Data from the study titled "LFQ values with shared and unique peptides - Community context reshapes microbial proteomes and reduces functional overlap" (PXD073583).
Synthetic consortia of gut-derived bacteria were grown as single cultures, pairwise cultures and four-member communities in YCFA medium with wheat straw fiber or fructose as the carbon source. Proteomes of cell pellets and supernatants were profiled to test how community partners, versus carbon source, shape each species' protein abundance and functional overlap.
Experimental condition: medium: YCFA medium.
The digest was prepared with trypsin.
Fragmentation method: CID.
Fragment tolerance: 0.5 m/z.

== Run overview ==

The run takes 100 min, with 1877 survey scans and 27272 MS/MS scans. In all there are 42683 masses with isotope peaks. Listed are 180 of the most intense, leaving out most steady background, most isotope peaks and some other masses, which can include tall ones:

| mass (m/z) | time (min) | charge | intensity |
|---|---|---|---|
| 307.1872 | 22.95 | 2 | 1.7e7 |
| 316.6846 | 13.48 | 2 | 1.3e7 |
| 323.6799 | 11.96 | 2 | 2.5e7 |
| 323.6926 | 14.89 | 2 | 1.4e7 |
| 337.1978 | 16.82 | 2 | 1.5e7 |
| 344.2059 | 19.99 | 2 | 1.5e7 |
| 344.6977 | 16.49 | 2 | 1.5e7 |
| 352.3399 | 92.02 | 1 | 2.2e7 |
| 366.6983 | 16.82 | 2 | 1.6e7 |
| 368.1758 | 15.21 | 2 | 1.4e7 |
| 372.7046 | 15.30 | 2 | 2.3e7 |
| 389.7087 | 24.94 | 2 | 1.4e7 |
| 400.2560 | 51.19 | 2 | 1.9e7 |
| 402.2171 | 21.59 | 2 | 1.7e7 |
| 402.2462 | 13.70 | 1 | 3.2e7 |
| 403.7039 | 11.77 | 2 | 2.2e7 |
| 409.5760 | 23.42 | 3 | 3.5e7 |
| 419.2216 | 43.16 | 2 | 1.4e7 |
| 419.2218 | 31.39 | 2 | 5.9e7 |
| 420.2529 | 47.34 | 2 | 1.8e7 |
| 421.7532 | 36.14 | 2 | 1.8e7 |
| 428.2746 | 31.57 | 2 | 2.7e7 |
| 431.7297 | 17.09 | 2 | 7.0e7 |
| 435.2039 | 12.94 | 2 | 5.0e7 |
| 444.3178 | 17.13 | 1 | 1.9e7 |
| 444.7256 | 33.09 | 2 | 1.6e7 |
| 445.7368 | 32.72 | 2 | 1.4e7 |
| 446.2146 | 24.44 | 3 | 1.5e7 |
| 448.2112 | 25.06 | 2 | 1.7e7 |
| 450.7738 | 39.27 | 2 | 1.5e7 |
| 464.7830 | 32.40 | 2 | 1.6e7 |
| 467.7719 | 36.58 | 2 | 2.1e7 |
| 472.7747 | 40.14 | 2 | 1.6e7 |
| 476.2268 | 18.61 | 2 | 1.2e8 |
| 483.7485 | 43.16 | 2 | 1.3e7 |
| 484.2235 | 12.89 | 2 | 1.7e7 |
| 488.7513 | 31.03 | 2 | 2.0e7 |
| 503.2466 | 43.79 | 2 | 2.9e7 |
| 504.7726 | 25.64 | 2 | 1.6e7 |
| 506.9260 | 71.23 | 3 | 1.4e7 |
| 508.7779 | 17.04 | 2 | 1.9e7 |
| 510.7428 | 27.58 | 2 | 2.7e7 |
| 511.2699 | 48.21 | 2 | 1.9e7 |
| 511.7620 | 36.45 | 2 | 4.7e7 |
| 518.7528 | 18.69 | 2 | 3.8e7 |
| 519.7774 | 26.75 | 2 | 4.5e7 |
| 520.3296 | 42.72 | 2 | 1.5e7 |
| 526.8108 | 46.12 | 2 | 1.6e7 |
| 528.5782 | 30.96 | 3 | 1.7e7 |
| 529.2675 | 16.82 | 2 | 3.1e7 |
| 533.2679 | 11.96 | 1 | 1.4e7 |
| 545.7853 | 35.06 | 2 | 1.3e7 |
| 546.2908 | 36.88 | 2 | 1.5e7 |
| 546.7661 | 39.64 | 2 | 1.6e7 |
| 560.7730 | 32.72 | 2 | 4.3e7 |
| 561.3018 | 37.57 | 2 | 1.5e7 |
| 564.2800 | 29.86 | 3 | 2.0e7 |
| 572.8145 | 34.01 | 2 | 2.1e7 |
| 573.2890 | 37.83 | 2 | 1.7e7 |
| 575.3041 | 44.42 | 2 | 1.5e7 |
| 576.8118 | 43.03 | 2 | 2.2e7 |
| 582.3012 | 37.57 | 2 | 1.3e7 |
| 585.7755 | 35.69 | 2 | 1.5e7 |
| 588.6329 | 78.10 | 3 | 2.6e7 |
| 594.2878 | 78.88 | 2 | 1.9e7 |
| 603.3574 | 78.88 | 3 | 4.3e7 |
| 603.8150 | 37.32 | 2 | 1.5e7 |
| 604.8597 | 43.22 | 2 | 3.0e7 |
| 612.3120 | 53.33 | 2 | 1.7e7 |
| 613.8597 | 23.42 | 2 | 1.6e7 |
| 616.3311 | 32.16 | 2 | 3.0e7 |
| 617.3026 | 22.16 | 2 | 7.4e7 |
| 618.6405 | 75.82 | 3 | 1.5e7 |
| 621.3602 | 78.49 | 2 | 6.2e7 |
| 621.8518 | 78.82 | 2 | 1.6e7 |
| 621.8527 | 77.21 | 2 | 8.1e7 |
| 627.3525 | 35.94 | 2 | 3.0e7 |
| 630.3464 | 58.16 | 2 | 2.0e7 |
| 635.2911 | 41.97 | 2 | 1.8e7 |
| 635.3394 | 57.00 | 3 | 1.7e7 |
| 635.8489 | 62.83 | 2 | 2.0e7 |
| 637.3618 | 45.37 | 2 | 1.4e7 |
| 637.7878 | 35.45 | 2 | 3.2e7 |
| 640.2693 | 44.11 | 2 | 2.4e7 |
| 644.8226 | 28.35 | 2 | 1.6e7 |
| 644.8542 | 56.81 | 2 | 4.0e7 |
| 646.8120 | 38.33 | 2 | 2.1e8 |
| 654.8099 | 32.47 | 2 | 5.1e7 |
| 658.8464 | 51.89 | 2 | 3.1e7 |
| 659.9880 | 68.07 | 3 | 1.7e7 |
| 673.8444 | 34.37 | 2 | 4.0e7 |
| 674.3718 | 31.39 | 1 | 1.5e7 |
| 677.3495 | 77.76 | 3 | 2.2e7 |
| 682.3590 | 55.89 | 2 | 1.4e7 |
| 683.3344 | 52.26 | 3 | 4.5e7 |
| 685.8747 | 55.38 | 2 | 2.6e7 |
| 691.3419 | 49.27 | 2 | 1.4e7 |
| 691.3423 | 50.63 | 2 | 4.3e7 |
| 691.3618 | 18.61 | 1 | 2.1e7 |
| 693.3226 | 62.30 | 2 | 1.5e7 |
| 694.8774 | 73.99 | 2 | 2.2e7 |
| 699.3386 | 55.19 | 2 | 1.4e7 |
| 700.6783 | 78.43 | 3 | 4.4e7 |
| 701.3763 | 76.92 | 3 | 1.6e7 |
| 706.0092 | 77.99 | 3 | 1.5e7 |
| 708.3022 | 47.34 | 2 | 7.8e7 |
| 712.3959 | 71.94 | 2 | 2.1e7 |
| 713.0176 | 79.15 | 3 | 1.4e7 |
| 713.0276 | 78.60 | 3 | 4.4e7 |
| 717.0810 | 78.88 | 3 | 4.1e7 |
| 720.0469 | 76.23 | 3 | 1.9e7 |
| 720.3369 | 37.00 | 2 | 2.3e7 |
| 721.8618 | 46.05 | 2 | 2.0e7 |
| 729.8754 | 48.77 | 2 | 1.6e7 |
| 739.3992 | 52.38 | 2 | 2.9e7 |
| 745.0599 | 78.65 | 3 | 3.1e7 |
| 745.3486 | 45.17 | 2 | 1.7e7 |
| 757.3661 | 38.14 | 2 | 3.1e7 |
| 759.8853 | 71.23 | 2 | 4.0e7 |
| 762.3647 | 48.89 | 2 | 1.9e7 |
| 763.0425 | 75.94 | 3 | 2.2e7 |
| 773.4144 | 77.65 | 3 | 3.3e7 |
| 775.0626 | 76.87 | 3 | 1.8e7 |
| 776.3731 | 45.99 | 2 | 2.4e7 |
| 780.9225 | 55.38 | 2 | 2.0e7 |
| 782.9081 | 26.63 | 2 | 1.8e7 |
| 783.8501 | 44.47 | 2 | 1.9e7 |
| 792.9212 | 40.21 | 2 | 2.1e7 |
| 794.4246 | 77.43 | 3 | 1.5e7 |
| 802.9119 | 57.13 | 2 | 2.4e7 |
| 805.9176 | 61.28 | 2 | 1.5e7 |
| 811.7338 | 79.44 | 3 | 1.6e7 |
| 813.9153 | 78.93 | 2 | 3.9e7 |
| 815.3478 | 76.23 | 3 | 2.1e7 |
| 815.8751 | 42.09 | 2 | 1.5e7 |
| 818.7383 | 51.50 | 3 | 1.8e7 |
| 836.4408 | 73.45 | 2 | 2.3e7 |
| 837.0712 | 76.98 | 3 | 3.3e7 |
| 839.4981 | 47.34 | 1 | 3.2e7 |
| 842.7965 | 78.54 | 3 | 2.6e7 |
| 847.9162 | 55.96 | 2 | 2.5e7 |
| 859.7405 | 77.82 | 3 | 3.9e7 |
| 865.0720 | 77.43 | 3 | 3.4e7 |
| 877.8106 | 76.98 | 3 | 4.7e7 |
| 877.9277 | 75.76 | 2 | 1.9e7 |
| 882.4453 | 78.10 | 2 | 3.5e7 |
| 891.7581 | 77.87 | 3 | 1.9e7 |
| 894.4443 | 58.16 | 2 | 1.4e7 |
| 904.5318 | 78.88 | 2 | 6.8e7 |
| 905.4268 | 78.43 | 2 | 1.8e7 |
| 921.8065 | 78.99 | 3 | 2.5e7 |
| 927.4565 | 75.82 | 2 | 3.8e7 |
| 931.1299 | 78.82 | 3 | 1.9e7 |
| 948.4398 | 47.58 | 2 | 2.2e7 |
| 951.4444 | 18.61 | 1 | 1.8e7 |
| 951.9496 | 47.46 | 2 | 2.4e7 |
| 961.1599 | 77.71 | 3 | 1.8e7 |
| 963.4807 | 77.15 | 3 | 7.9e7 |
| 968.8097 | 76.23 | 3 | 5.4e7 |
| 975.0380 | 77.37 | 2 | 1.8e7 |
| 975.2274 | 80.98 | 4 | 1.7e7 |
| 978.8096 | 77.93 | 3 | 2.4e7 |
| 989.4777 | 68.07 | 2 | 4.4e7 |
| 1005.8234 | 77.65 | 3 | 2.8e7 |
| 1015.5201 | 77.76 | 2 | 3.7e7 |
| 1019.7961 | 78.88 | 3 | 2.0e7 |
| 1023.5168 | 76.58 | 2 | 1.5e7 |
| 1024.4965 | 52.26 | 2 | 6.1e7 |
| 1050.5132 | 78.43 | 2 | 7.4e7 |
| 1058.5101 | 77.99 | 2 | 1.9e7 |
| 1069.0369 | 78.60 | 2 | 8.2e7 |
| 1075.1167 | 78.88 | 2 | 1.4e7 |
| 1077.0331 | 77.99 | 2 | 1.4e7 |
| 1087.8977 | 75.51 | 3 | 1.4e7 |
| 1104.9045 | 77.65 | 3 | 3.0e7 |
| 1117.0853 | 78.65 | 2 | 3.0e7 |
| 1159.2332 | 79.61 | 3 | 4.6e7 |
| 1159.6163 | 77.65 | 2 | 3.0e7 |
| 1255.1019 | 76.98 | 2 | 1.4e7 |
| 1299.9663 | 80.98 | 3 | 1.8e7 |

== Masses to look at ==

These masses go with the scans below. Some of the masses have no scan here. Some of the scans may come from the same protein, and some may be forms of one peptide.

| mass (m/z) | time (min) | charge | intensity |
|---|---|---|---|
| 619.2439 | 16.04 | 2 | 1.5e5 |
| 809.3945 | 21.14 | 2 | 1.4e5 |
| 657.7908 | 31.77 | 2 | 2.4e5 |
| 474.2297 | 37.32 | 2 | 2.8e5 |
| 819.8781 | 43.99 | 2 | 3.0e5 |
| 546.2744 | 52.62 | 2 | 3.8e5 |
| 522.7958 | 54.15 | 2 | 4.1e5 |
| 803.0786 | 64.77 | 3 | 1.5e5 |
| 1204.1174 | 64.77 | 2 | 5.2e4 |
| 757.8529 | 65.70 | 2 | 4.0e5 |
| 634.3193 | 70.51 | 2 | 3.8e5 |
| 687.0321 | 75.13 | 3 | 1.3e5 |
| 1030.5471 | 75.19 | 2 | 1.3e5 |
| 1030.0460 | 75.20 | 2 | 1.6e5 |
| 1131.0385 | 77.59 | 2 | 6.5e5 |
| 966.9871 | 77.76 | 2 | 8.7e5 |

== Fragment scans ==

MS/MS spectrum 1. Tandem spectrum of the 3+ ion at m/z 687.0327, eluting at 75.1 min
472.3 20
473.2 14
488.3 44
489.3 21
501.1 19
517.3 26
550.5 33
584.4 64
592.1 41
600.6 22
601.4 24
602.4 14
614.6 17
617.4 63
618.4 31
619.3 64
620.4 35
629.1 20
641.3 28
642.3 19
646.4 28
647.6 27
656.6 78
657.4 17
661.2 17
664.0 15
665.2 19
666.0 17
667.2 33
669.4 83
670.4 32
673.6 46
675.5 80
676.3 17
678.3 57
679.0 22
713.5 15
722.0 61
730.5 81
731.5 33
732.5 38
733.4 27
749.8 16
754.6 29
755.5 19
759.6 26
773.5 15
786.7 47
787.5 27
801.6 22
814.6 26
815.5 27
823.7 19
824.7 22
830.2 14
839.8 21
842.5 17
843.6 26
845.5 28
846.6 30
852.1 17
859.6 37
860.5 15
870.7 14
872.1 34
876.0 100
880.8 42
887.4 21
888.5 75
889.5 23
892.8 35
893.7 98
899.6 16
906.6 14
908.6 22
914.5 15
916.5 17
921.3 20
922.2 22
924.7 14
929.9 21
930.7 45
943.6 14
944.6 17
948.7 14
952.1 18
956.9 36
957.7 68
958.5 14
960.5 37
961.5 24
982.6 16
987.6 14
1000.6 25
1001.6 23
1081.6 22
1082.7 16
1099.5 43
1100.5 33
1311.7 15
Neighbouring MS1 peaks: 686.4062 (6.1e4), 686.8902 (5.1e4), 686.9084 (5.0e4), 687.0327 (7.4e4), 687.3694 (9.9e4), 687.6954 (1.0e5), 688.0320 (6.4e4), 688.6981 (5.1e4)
Matched peaks: y4 (488.3) | b10^2 (550.5) | y5 (617.4) | y5 13C (618.4) | b13^2 (722.0) | y6 (730.5) | y6 13C (731.5) | y13^2 (773.5) | b14^2 (786.7) | b15^2 (843.6) | y7 (859.6) | y7 13C (860.5) | y15^2 (880.8) | b8 (887.4) | b17^2 (956.9) | y8 (960.5) | y8 13C (961.5) | b9 (1000.6) | b10-18 (1081.6) | b10-18 13C (1082.7) | b12-18 (1311.7)
Proposed sequence: VTVLTDEELVTEIENVQK (very high, 99%)
Protein: Isopropylmalate/homocitrate/citramalate synthases (SAMN02745229_02339, A0A1M5ZJ70, Butyrivibrio fibrisolvens)

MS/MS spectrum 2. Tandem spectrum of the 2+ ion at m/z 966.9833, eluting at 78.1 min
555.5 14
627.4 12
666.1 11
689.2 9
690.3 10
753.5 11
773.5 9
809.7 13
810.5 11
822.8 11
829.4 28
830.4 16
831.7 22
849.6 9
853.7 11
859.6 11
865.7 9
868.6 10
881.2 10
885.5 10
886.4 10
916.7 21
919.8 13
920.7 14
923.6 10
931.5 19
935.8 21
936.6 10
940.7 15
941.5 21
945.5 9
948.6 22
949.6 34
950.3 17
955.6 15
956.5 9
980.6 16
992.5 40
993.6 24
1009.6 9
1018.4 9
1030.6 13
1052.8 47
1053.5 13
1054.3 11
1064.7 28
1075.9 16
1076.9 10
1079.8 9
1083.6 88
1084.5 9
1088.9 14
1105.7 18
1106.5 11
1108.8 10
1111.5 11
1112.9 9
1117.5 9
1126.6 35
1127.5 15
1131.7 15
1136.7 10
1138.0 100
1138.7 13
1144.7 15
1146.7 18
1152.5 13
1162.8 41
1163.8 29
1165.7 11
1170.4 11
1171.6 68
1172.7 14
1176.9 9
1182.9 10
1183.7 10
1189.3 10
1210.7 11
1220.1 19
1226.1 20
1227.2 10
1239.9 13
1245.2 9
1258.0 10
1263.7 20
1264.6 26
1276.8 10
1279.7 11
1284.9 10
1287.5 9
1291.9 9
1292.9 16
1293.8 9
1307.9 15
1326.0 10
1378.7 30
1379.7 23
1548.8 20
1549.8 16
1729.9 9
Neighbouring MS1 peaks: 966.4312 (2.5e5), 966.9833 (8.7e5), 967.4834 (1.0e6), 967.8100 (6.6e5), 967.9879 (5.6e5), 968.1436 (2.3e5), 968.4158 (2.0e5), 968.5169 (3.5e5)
Matched peaks: b6 (555.5) | b8-18 (753.5) | y7 (829.4) | y7 13C (830.4) | y15^2 (831.7) | y17^2 (916.7) | b10-18 (923.6) | b10 (941.5) | y8 (992.5) | y8 13C (993.6) | y9 (1105.7) | y10 (1162.8) | y10 13C (1163.8) | y11 (1263.7) | y12 (1378.7) | y12 13C (1379.7) | y14 (1548.8) | y14 13C (1549.8) | b16 (1729.9)
Proposed sequence: TGLLGLDTGIYYFDAEGK (very high, 99%)
Protein: Lyzozyme M1 (1,4-beta-N-acetylmuramidase), GH25 family (SAMN02745229_03251, A0A1M6BYF4, Butyrivibrio fibrisolvens)

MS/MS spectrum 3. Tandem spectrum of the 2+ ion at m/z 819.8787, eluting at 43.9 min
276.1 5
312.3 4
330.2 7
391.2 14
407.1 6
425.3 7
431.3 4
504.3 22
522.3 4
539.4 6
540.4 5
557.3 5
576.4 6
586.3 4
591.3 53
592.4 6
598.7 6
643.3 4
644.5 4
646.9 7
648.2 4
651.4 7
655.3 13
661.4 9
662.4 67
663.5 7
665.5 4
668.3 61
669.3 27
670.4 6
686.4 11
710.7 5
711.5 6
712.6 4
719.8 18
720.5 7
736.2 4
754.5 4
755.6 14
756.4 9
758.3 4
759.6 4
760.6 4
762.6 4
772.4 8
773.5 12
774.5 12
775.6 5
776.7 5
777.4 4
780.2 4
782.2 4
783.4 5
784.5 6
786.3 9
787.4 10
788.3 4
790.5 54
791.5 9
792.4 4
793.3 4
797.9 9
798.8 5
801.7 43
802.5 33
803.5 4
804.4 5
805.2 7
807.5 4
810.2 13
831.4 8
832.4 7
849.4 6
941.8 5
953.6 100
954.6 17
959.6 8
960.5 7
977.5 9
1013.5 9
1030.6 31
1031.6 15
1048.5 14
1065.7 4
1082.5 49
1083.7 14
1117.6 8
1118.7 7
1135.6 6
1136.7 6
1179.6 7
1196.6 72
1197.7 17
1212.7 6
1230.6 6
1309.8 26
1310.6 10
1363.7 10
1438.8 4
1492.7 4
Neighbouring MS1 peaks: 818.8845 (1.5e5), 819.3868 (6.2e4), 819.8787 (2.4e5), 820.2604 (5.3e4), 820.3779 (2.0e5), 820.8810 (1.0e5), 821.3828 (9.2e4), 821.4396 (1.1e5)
Matched peaks: y2 (276.1) | b3-18 (312.3) | b3 (330.2) | y3 (391.2) | b4-18 (425.3) | y4 (504.3) | b5-18 (539.4) | b5 (557.3) | y5 (591.3) | y5 13C (592.4) | y11^2 (655.3) | y6 (662.4) | y6 13C (663.5) | b6-18 (668.3) | b6 (686.4) | y12^2 (719.8) | y13^2 (755.6) | y7-18 (772.4) | y7-17 (773.5) | y7 (790.5) | y7 13C (791.5) | b7-18 (831.4) | b7 (849.4) | y8 (953.6) | y8 13C (954.6) | b8 (977.5) | b9-18 (1030.6) | b9-18 13C (1031.6) | b9 (1048.5) | y9 (1082.5) | y9 13C (1083.7) | b10-18 (1117.6) | b10 (1135.6) | y10-17 (1179.6) | y10 (1196.6) | y10 13C (1197.7) | b11-18 (1230.6) | y11 (1309.8) | y11 13C (1310.6) | b12 (1363.7) | y12 (1438.8) | b13 (1492.7)
Proposed sequence: EAELNEYQASLDEK (very high, 99%)
Protein: Membrane-bound metallopeptidase (SAMN02745229_02970, A0A1M6AIK9, Butyrivibrio fibrisolvens)

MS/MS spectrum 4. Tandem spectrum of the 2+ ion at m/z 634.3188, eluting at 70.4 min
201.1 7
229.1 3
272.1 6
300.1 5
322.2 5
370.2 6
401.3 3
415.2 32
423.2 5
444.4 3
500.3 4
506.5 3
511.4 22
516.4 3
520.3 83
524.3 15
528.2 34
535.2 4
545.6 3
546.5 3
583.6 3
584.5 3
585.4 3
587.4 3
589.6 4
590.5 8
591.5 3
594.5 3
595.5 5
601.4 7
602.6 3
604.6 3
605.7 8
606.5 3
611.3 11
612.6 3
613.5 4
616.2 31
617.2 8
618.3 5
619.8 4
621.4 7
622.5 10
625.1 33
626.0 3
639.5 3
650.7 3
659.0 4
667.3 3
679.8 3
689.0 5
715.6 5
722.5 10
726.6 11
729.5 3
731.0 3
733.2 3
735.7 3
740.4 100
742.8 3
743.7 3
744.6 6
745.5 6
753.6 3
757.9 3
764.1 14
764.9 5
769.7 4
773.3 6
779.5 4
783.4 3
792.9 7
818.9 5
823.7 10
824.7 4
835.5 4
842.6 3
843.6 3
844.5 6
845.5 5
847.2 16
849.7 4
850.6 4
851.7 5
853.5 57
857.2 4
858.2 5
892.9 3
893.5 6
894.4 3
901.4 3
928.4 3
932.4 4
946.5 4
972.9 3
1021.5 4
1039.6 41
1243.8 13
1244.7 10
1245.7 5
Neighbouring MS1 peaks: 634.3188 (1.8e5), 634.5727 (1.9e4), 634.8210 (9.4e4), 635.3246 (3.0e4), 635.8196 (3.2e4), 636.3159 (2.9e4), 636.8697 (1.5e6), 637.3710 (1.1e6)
Matched peaks: a2 (201.1) | b2 (229.1) | y2 (322.2) | b3 (415.2) | y3 (423.2) | a4 (500.3) | y8-18^2 (511.4) | y8^2 (520.3) | y4 (524.3) | b4 (528.2) | b5-18 (611.3) | y5-18 (621.4) | parent-18^2 (625.1) | y6 (740.4) | y7-18 (835.5) | y7 (853.5) | b8-18 (928.4) | b8 (946.5) | y8-18 (1021.5) | y8 (1039.6)
Proposed sequence: DIWITDTTFR (very high, 99%)
Protein: Isopropylmalate/homocitrate/citramalate synthases (SAMN02745229_02339, A0A1M5ZJ70, Butyrivibrio fibrisolvens)

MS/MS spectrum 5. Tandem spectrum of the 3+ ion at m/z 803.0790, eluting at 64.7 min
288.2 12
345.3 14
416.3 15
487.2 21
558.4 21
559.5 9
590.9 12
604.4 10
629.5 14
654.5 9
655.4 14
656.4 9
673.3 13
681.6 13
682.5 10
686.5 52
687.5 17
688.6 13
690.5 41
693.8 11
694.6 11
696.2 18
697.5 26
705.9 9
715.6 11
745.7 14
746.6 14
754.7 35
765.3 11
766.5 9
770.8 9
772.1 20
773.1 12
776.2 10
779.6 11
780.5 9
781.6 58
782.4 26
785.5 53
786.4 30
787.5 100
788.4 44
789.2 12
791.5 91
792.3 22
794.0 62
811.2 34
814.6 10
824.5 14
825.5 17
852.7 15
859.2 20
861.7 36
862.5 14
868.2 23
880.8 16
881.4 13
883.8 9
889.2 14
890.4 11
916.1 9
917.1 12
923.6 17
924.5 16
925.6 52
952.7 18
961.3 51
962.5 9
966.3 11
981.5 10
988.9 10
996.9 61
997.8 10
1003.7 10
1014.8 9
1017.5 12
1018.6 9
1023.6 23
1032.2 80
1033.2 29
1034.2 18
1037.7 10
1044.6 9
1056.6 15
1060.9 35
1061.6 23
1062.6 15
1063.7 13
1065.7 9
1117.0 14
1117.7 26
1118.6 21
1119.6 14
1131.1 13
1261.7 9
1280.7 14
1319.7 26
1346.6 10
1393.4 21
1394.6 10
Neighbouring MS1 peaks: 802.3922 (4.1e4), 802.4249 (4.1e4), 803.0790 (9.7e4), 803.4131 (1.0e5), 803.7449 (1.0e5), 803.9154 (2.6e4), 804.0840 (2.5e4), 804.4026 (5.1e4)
Matched peaks: y2 (288.2) | y3 or b4 (345.3) | y4 (416.3) | y5 (487.2) | y6 (558.4) | y6 13C (559.5) | y7 (629.5) | b7-18 (655.4) | b7 (673.3) | y8 (686.5) | y8 13C (687.5) | y14^2 (696.2) | b13^2 (697.5) | b14^2 (754.7) | y9 (787.5) | b15^2 (811.2) | b16^2 (861.7) | y17^2 (868.2) | b18^2 (925.6) | b19^2 (961.3) | b20^2 (996.9) | b10 (1017.5) | b10 13C (1018.6) | y20^2 or b21^2 (1032.2) | b22^2 (1060.9)
Proposed sequence: VGTSNTIDTQYVNNLTGAAAAGLR (very high, 99%)
Protein: Lyzozyme M1 (1,4-beta-N-acetylmuramidase), GH25 family (SAMN02745229_03251, A0A1M6BYF4, Butyrivibrio fibrisolvens)

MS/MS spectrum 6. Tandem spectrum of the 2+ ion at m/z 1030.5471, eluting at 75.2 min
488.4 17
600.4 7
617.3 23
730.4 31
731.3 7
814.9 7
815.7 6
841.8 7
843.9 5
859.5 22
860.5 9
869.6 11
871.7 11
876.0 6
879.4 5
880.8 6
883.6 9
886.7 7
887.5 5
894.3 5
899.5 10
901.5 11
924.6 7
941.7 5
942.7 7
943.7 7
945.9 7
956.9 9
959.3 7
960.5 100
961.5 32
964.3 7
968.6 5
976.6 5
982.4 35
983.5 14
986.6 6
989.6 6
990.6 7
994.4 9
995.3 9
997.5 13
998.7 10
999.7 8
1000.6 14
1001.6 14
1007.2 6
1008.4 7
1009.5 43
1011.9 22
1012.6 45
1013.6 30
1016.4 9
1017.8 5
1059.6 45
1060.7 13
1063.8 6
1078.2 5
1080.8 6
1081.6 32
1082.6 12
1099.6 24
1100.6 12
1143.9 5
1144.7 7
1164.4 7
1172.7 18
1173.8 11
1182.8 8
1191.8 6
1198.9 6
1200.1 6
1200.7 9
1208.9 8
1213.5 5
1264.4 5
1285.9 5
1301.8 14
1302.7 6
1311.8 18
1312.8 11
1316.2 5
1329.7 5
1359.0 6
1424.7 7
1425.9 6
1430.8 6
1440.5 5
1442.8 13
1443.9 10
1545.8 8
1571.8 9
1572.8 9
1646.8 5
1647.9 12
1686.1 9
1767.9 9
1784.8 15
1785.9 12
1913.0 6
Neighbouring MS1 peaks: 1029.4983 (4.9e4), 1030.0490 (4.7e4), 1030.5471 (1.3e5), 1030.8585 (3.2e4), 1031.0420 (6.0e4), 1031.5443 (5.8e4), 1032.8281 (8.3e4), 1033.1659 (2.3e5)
Matched peaks: y4 (488.4) | y5 (617.3) | y6 (730.4) | y6 13C (731.3) | y7 (859.5) | y7 13C (860.5) | b8 (887.5) | y8 (960.5) | y8 13C (961.5) | b9 (1000.6) | y9 (1059.6) | y9 13C (1060.7) | b10-18 (1081.6) | b10-18 13C (1082.6) | b10 (1099.6) | b10 13C (1100.6) | y10 (1172.7) | y10 13C (1173.8) | b11 (1200.7) | y11 (1301.8) | y11 13C (1302.7) | b12-18 (1311.8) | b12-18 13C (1312.8) | b12 (1329.7) | b13-18 (1424.7) | b13-18 13C (1425.9) | y12 (1430.8) | b13 (1442.8) | b13 13C (1443.9) | y13 (1545.8) | b14 (1571.8) | b14 13C (1572.8) | y14 (1646.8) | b16-17 (1767.9) | b16 (1784.8) | b16 13C (1785.9) | b17 (1913.0)
Proposed sequence: VTVLTDEELVTEIENVQK via the M+1 peak (very high, 99%)
Protein: Isopropylmalate/homocitrate/citramalate synthases (SAMN02745229_02339, A0A1M5ZJ70, Butyrivibrio fibrisolvens)

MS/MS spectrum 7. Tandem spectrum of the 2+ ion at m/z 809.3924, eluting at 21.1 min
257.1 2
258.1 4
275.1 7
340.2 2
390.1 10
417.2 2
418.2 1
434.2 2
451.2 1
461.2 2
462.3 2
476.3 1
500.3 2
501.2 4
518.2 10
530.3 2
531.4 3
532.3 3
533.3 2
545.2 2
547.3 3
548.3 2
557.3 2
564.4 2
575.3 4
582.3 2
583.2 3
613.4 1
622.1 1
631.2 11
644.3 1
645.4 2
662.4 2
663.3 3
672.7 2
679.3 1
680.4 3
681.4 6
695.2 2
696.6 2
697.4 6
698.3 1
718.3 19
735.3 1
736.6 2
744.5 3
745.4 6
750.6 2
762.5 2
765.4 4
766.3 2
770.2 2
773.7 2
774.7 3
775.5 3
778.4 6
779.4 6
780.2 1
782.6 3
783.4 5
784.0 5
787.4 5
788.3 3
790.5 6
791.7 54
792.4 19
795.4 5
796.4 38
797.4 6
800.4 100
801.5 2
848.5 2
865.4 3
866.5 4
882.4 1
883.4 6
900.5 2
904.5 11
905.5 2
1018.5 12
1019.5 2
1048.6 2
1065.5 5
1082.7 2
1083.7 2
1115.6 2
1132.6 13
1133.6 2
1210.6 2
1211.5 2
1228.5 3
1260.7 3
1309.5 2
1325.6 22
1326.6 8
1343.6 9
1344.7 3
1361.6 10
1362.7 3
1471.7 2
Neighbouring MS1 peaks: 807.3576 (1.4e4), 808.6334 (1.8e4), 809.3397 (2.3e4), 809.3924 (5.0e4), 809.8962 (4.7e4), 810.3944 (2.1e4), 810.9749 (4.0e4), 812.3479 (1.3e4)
Matched peaks: y2-17 (258.1) | y2 (275.1) | y3 (390.1) | y4-18 (500.3) | y4-17 (501.2) | y4 (518.2) | b5-17 (583.2) | y5 or y11^2 (631.2) | y12^2 (681.4) | b6-17 (697.4) | b6-17 13C (698.3) | y6 (718.3) | y13^2 (745.4) | y7-18 (787.4) | b7-18 (795.4) | b7-17 (796.4) | b7-17 13C (797.4) | parent-18^2 (800.4) | b8-17 (883.4) | y8 (904.5) | y8 13C (905.5) | y9 (1018.5) | y9 13C (1019.5) | y10 (1132.6) | y10 13C (1133.6) | b11 (1228.5) | y11 (1260.7) | b12-18 (1325.6) | b12-18 13C (1326.6) | b12 (1343.6) | y12 (1361.6) | y12 13C (1362.7)
Proposed sequence: QQTQNNVSSLQDQK (very high, 99%)
Protein: Membrane-bound metallopeptidase (SAMN02745229_02970, A0A1M6AIK9, Butyrivibrio fibrisolvens)

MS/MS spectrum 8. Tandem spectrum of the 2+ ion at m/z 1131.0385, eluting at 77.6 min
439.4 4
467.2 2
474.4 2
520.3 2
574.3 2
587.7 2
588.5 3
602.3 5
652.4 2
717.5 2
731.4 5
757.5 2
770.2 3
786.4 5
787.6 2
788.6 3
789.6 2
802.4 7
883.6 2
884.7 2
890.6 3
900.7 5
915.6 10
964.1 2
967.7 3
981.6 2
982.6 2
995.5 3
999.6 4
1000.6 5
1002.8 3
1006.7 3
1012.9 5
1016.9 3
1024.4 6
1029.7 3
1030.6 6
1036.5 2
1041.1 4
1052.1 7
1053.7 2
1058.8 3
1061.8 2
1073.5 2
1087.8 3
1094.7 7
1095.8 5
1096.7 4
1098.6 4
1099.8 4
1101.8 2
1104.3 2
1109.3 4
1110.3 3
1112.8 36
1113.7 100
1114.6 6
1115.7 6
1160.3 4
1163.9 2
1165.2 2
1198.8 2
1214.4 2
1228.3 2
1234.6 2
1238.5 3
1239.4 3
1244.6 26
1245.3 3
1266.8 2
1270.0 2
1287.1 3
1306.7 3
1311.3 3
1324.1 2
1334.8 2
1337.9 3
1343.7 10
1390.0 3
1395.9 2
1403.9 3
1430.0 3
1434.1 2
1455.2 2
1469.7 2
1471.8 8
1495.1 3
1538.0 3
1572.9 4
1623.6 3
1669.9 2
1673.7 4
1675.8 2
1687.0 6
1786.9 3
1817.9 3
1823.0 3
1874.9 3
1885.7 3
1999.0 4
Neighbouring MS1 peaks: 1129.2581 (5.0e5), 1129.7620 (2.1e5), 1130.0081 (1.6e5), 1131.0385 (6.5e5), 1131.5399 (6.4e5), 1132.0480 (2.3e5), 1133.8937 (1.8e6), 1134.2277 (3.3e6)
Matched peaks: y3 (439.4) | y4 (602.3) | y5 (731.4) | y6 (802.4) | y7 (915.6) | y17^2 (995.5) | b10-18 (999.6) | b10-17 (1000.6) | y8 (1030.6) | y18^2 (1052.1) | b11-18 (1112.8) | b11-17 or y9-18 (1113.7) | y10 (1244.6) | y11 (1343.7) | y12 (1471.8) | y13 (1572.9) | y14-17 (1669.9) | y14 (1687.0) | y15 (1817.9) | b17 (1823.0)
Proposed sequence: GTLN(deam)GMNTQVITDLAEYYEK (high, 90%)
Protein: Isopropylmalate/homocitrate/citramalate synthases (SAMN02745229_02339, A0A1M5ZJ70, Butyrivibrio fibrisolvens)

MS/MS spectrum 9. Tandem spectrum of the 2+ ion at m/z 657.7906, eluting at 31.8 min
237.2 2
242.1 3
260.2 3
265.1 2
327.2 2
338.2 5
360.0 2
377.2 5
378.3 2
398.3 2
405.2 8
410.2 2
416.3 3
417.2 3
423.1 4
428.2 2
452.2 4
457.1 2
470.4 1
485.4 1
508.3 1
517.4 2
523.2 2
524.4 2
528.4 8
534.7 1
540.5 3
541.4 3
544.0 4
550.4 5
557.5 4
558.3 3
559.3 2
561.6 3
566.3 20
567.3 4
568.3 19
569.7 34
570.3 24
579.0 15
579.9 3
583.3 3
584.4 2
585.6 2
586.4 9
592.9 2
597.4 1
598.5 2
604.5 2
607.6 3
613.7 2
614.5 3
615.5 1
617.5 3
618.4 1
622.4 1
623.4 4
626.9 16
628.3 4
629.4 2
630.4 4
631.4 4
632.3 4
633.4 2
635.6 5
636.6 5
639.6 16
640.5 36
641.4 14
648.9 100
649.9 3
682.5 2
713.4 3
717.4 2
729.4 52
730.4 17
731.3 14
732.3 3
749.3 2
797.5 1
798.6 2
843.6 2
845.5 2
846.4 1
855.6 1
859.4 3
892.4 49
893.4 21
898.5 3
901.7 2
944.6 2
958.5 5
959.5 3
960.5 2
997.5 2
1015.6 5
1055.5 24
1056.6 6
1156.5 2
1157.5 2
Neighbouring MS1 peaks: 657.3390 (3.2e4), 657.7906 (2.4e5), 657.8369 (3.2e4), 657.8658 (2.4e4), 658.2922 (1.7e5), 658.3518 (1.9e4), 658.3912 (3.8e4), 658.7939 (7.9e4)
Matched peaks: b3-18 (242.1) | b3 (260.2) | y2 (338.2) | b4-18 (405.2) | b4 (423.1) | y3 (452.2) | y7^2 (528.4) | y4 (566.3) | y4 13C (567.3) | b5-18 (568.3) | y8^2 (579.0) | b5 (586.4) | parent-18^2 (648.9) | y5 (729.4) | y5 13C (730.4) | b6 (749.3) | y6 (892.4) | y6 13C (893.4) | y7 (1055.5) | y7 13C (1056.6) | y8 (1156.5) | y8 13C (1157.5)
Proposed sequence: TGTYYYNNYR (very high, 99%)
Protein: Lyzozyme M1 (1,4-beta-N-acetylmuramidase), GH25 family (SAMN02745229_03251, A0A1M6BYF4, Butyrivibrio fibrisolvens)

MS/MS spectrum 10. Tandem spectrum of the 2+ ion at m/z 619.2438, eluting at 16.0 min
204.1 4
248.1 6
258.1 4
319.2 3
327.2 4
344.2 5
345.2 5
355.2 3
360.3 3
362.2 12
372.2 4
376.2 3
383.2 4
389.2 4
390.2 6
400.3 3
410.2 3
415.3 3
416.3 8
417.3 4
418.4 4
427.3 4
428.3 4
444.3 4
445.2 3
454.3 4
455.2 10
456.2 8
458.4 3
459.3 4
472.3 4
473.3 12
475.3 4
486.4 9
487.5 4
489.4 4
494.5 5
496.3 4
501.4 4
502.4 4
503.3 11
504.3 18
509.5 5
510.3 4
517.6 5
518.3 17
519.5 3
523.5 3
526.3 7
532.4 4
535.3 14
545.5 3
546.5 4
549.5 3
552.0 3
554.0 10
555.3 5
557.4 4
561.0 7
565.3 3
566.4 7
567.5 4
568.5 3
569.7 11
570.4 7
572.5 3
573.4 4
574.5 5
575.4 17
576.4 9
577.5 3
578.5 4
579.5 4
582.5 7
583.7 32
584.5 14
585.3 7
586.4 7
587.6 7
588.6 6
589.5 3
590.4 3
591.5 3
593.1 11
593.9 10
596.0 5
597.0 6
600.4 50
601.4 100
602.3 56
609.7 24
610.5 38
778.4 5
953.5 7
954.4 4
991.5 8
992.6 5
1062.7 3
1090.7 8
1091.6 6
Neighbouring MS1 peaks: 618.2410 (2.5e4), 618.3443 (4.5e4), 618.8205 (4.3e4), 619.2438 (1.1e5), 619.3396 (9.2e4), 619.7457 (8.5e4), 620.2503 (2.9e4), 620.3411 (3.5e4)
Matched peaks: none made
Proposed sequence: none found

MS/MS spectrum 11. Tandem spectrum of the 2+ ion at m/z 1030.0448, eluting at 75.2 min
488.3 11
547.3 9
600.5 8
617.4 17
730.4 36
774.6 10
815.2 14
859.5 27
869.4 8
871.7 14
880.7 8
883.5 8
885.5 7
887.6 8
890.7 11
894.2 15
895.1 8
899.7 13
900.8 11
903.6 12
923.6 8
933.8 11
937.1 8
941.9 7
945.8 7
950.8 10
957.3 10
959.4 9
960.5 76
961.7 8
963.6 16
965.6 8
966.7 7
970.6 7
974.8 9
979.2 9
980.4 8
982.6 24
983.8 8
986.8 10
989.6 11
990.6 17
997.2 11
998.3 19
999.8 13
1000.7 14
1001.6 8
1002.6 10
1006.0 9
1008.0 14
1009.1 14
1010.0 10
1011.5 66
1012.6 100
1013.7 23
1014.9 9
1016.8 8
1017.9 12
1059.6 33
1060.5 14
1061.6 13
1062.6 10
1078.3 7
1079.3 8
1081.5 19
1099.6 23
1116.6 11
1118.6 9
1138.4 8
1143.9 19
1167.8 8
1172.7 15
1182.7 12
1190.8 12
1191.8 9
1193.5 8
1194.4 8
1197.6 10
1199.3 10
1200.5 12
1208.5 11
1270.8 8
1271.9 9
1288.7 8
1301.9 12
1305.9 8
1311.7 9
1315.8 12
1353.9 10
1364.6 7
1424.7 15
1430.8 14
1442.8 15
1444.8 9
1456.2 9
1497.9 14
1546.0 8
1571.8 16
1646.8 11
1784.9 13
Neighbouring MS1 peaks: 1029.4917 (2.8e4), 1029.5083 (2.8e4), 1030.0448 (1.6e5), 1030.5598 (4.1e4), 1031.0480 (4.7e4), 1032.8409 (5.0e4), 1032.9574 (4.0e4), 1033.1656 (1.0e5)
The same neutral mass as scan 1, in a different charge state and at about the same time. Recurring here: that scan's b8, y4, y5, y6, y7, y8 and y15^2.
Matched peaks: y4 (488.3) | y5 (617.4) | y6 (730.4) | y7 (859.5) | b8-18 (869.4) | y15^2 (880.7) | b8 (887.6) | y8 (960.5) | y8 13C (961.7) | b9-18 (982.6) | b9-18 13C (983.8) | y9 (1059.6) | y9 13C (1060.5) | b10-18 (1081.5) | b10 (1099.6) | y10 (1172.7) | b11-18 (1182.7) | b12-18 (1311.7) | b13-18 (1424.7) | y12 (1430.8) | b13 (1442.8) | b14 (1571.8) | y14 (1646.8) | b16 (1784.9)
Proposed sequence: VTVLTDEELVTEIENVQK (very high, 99%)
Protein: Isopropylmalate/homocitrate/citramalate synthases (SAMN02745229_02339, A0A1M5ZJ70, Butyrivibrio fibrisolvens)

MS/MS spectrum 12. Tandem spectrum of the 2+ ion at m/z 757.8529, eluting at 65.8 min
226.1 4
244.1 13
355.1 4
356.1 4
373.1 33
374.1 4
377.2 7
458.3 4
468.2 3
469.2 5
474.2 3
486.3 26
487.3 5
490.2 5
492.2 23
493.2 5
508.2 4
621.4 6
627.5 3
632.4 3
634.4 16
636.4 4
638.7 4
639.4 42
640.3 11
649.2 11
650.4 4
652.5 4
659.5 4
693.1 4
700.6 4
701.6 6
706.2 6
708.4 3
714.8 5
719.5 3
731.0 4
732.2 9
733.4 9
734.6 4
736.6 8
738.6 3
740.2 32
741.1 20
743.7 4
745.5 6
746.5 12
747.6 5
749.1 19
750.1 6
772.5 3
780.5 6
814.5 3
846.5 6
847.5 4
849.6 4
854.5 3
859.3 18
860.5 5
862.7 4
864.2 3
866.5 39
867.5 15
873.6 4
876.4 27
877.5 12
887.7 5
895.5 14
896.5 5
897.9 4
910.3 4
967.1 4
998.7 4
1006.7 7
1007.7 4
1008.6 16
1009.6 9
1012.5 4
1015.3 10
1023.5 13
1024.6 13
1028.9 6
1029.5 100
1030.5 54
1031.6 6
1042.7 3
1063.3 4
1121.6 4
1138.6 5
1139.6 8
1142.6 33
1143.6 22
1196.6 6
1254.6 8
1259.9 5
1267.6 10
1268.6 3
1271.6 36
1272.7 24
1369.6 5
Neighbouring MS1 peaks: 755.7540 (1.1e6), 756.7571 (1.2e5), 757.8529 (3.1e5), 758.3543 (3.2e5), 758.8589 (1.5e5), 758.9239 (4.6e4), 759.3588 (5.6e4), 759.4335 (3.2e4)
Matched peaks: b2-18 (226.1) | b2 (244.1) | b3-18 (355.1) | b3-17 (356.1) | b3 (373.1) | b3 13C (374.1) | y3 (377.2) | a4 (458.3) | b4-18 (468.2) | b4-17 (469.2) | y4-18 (474.2) | b4 (486.3) | b4 13C (487.3) | y4 (492.2) | y4 13C (493.2) | b5-17 (632.4) | y5 (639.4) | y5 13C (640.3) | b5 (649.2) | b5 13C (650.4) | parent-18^2 (749.1) | b7-17 (859.3) | b7-17 13C (860.5) | y7 (866.5) | y7 13C (867.5) | b7 (876.4) | b7 13C (877.5) | y8-17 (1012.5) | b8 (1023.5) | y8 (1029.5) | y8 13C (1030.5) | b9 (1138.6) | y9 (1142.6) | y9 13C (1143.6) | y10-17 (1254.6) | y10 (1271.6) | y10 13C (1272.7)
Proposed sequence: NEEIYNIFDTEK (very high, 99%)
Protein: Isopropylmalate/homocitrate/citramalate synthases (SAMN02745229_02339, A0A1M5ZJ70, Butyrivibrio fibrisolvens)

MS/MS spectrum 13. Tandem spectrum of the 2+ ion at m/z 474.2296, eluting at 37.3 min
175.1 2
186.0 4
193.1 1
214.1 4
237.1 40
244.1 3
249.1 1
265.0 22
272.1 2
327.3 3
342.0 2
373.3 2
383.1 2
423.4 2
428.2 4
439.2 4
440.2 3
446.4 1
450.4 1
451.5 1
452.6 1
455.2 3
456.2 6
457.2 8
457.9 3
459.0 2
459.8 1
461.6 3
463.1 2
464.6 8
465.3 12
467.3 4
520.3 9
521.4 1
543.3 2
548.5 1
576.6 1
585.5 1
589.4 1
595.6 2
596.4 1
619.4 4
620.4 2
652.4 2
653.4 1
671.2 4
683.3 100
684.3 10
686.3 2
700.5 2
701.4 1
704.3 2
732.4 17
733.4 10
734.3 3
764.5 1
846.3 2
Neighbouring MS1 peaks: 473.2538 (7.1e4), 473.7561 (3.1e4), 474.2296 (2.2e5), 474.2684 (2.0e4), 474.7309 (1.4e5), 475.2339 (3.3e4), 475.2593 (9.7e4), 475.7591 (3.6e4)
Matched peaks: a2 (237.1) | y2 (244.1) | b2 (265.0) | b3 (428.2) | parent-18^2 (465.3) | y4 (520.3) | y4 13C (521.4) | y5 (683.3) | y5 13C (684.3)
Proposed sequence: TYYFEPK (high, 95%)
Protein: Lyzozyme M1 (1,4-beta-N-acetylmuramidase), GH25 family (SAMN02745229_03251, A0A1M6BYF4, Butyrivibrio fibrisolvens)

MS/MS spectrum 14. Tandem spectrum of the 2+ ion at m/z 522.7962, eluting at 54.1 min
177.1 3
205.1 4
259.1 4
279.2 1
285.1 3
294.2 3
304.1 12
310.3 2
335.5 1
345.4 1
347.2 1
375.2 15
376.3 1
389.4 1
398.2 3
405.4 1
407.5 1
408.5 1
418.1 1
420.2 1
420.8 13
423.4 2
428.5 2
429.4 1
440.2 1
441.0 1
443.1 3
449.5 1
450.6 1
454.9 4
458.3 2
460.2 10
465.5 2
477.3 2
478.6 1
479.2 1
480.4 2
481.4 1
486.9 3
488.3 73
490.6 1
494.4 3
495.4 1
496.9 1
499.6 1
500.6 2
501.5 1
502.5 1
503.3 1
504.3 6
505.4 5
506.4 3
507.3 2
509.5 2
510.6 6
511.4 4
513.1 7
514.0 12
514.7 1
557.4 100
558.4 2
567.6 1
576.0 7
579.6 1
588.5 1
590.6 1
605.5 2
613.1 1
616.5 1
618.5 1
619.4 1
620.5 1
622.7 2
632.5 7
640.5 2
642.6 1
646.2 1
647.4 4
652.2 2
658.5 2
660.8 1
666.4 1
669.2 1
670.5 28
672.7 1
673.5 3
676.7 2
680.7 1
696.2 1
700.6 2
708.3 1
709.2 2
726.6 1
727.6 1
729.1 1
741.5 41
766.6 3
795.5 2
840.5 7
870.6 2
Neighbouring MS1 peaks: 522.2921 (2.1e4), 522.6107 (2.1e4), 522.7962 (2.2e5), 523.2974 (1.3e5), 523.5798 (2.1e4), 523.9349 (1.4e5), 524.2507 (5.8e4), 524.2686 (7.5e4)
Matched peaks: a2 (177.1) | b2 (205.1) | b3 (304.1) | b4 (375.2) | b4 13C (376.3) | y8^2 (420.8) | y4 (460.2) | b5 (488.3) | y9^2 (494.4) | parent-18^2 (514.0) | y5 (557.4) | y5 13C (558.4) | y6 (670.5) | y7 (741.5) | y8 (840.5)
Proposed sequence: GFVALPDGIR (very high, 99%)
Protein: Lyzozyme M1 (1,4-beta-N-acetylmuramidase), GH25 family (SAMN02745229_03251, A0A1M6BYF4, Butyrivibrio fibrisolvens)

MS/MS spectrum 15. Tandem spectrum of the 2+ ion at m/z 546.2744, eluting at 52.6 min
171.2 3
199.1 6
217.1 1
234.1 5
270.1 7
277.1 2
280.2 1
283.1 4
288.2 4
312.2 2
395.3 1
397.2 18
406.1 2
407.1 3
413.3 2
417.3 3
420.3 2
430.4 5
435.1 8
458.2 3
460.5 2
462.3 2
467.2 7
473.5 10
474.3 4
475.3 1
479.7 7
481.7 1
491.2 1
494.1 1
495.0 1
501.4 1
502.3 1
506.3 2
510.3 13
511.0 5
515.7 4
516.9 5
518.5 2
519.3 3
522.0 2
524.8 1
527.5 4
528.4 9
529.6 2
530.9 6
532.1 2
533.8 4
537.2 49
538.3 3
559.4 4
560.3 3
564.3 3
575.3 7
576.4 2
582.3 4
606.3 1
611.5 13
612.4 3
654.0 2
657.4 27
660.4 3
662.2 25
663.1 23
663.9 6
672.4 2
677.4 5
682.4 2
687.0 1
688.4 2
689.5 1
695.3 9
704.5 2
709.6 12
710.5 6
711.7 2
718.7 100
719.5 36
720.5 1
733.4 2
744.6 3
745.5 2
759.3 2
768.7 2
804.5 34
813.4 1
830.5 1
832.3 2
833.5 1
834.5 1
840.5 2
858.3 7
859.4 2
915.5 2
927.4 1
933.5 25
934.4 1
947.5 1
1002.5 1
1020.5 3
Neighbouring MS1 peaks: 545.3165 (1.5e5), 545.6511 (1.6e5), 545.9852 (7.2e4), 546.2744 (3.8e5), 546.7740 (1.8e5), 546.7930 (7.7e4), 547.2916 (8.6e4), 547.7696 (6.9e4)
Matched peaks: y2 (234.1) | b3-18 (270.1) | b3 (288.2) | y3 (397.2) | b4-18 (417.3) | b4 (435.1) | y4 (510.3) | parent-18^2 (537.2) | b5-18 (564.3) | b5 (582.3) | y5 (657.4) | b6-18 (677.4) | b6 (695.3) | y6 (804.5) | b7 (858.3) | b7 13C (859.4) | y7 (933.5) | y7 13C (934.4) | y8 (1020.5)
Proposed sequence: ASEFFLYSK (very high, 99%)
Protein: Isopropylmalate/homocitrate/citramalate synthases (SAMN02745229_02339, A0A1M5ZJ70, Butyrivibrio fibrisolvens)

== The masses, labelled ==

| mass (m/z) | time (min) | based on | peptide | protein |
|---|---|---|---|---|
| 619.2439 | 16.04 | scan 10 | no label | - |
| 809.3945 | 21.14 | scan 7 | QQTQNNVSSLQDQK | Membrane-bound metallopeptidase (A0A1M6AIK9) |
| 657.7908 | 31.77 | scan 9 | TGTYYYNNYR | Lyzozyme M1 (1,4-beta-N-acetylmuramidase), GH25 family (A0A1M6BYF4) |
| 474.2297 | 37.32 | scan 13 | TYYFEPK | Lyzozyme M1 (1,4-beta-N-acetylmuramidase), GH25 family (A0A1M6BYF4) |
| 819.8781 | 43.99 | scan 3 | EAELNEYQASLDEK | Membrane-bound metallopeptidase (A0A1M6AIK9) |
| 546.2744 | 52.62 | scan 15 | ASEFFLYSK | Isopropylmalate/homocitrate/citramalate synthases (A0A1M5ZJ70) |
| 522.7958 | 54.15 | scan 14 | GFVALPDGIR | Lyzozyme M1 (1,4-beta-N-acetylmuramidase), GH25 family (A0A1M6BYF4) |
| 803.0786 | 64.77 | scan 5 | VGTSNTIDTQYVNNLTGAAAAGLR | Lyzozyme M1 (1,4-beta-N-acetylmuramidase), GH25 family (A0A1M6BYF4) |
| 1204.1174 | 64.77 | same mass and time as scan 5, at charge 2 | VGTSNTIDTQYVNNLTGAAAAGLR | Lyzozyme M1 (1,4-beta-N-acetylmuramidase), GH25 family (A0A1M6BYF4) |
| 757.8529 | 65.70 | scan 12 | NEEIYNIFDTEK | Isopropylmalate/homocitrate/citramalate synthases (A0A1M5ZJ70) |
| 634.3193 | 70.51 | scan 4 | DIWITDTTFR | Isopropylmalate/homocitrate/citramalate synthases (A0A1M5ZJ70) |
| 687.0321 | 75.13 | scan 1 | VTVLTDEELVTEIENVQK | Isopropylmalate/homocitrate/citramalate synthases (A0A1M5ZJ70) |
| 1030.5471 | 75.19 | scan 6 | VTVLTDEELVTEIENVQK via the M+1 peak | Isopropylmalate/homocitrate/citramalate synthases (A0A1M5ZJ70) |
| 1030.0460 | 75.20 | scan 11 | VTVLTDEELVTEIENVQK | Isopropylmalate/homocitrate/citramalate synthases (A0A1M5ZJ70) |
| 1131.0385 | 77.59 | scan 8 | GTLN(deam)GMNTQVITDLAEYYEK | Isopropylmalate/homocitrate/citramalate synthases (A0A1M5ZJ70) |
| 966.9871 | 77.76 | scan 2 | TGLLGLDTGIYYFDAEGK | Lyzozyme M1 (1,4-beta-N-acetylmuramidase), GH25 family (A0A1M6BYF4) |

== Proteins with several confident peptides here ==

- Scans 1, 4, 6, 8, 11, 12 and 15: 5 peptides of Isopropylmalate/homocitrate/citramalate synthases (SAMN02745229_02339, A0A1M5ZJ70, Butyrivibrio fibrisolvens). These scans cover residues 66-75, 108-116, 326-345, 377-388 and 446-463 of its 473 residues.
- Scans 2, 5, 9, 13 and 14: 5 peptides of Lyzozyme M1 (1,4-beta-N-acetylmuramidase), GH25 family (SAMN02745229_03251, A0A1M6BYF4, Butyrivibrio fibrisolvens). These scans cover residues 69-92, 238-247, 336-345, 375-392 and 406-412 of its 612 residues.
- Scans 3 and 7: 2 peptides of Membrane-bound metallopeptidase (SAMN02745229_02970, A0A1M6AIK9, Butyrivibrio fibrisolvens). These scans cover residues 68-81 and 205-218 of its 487 residues.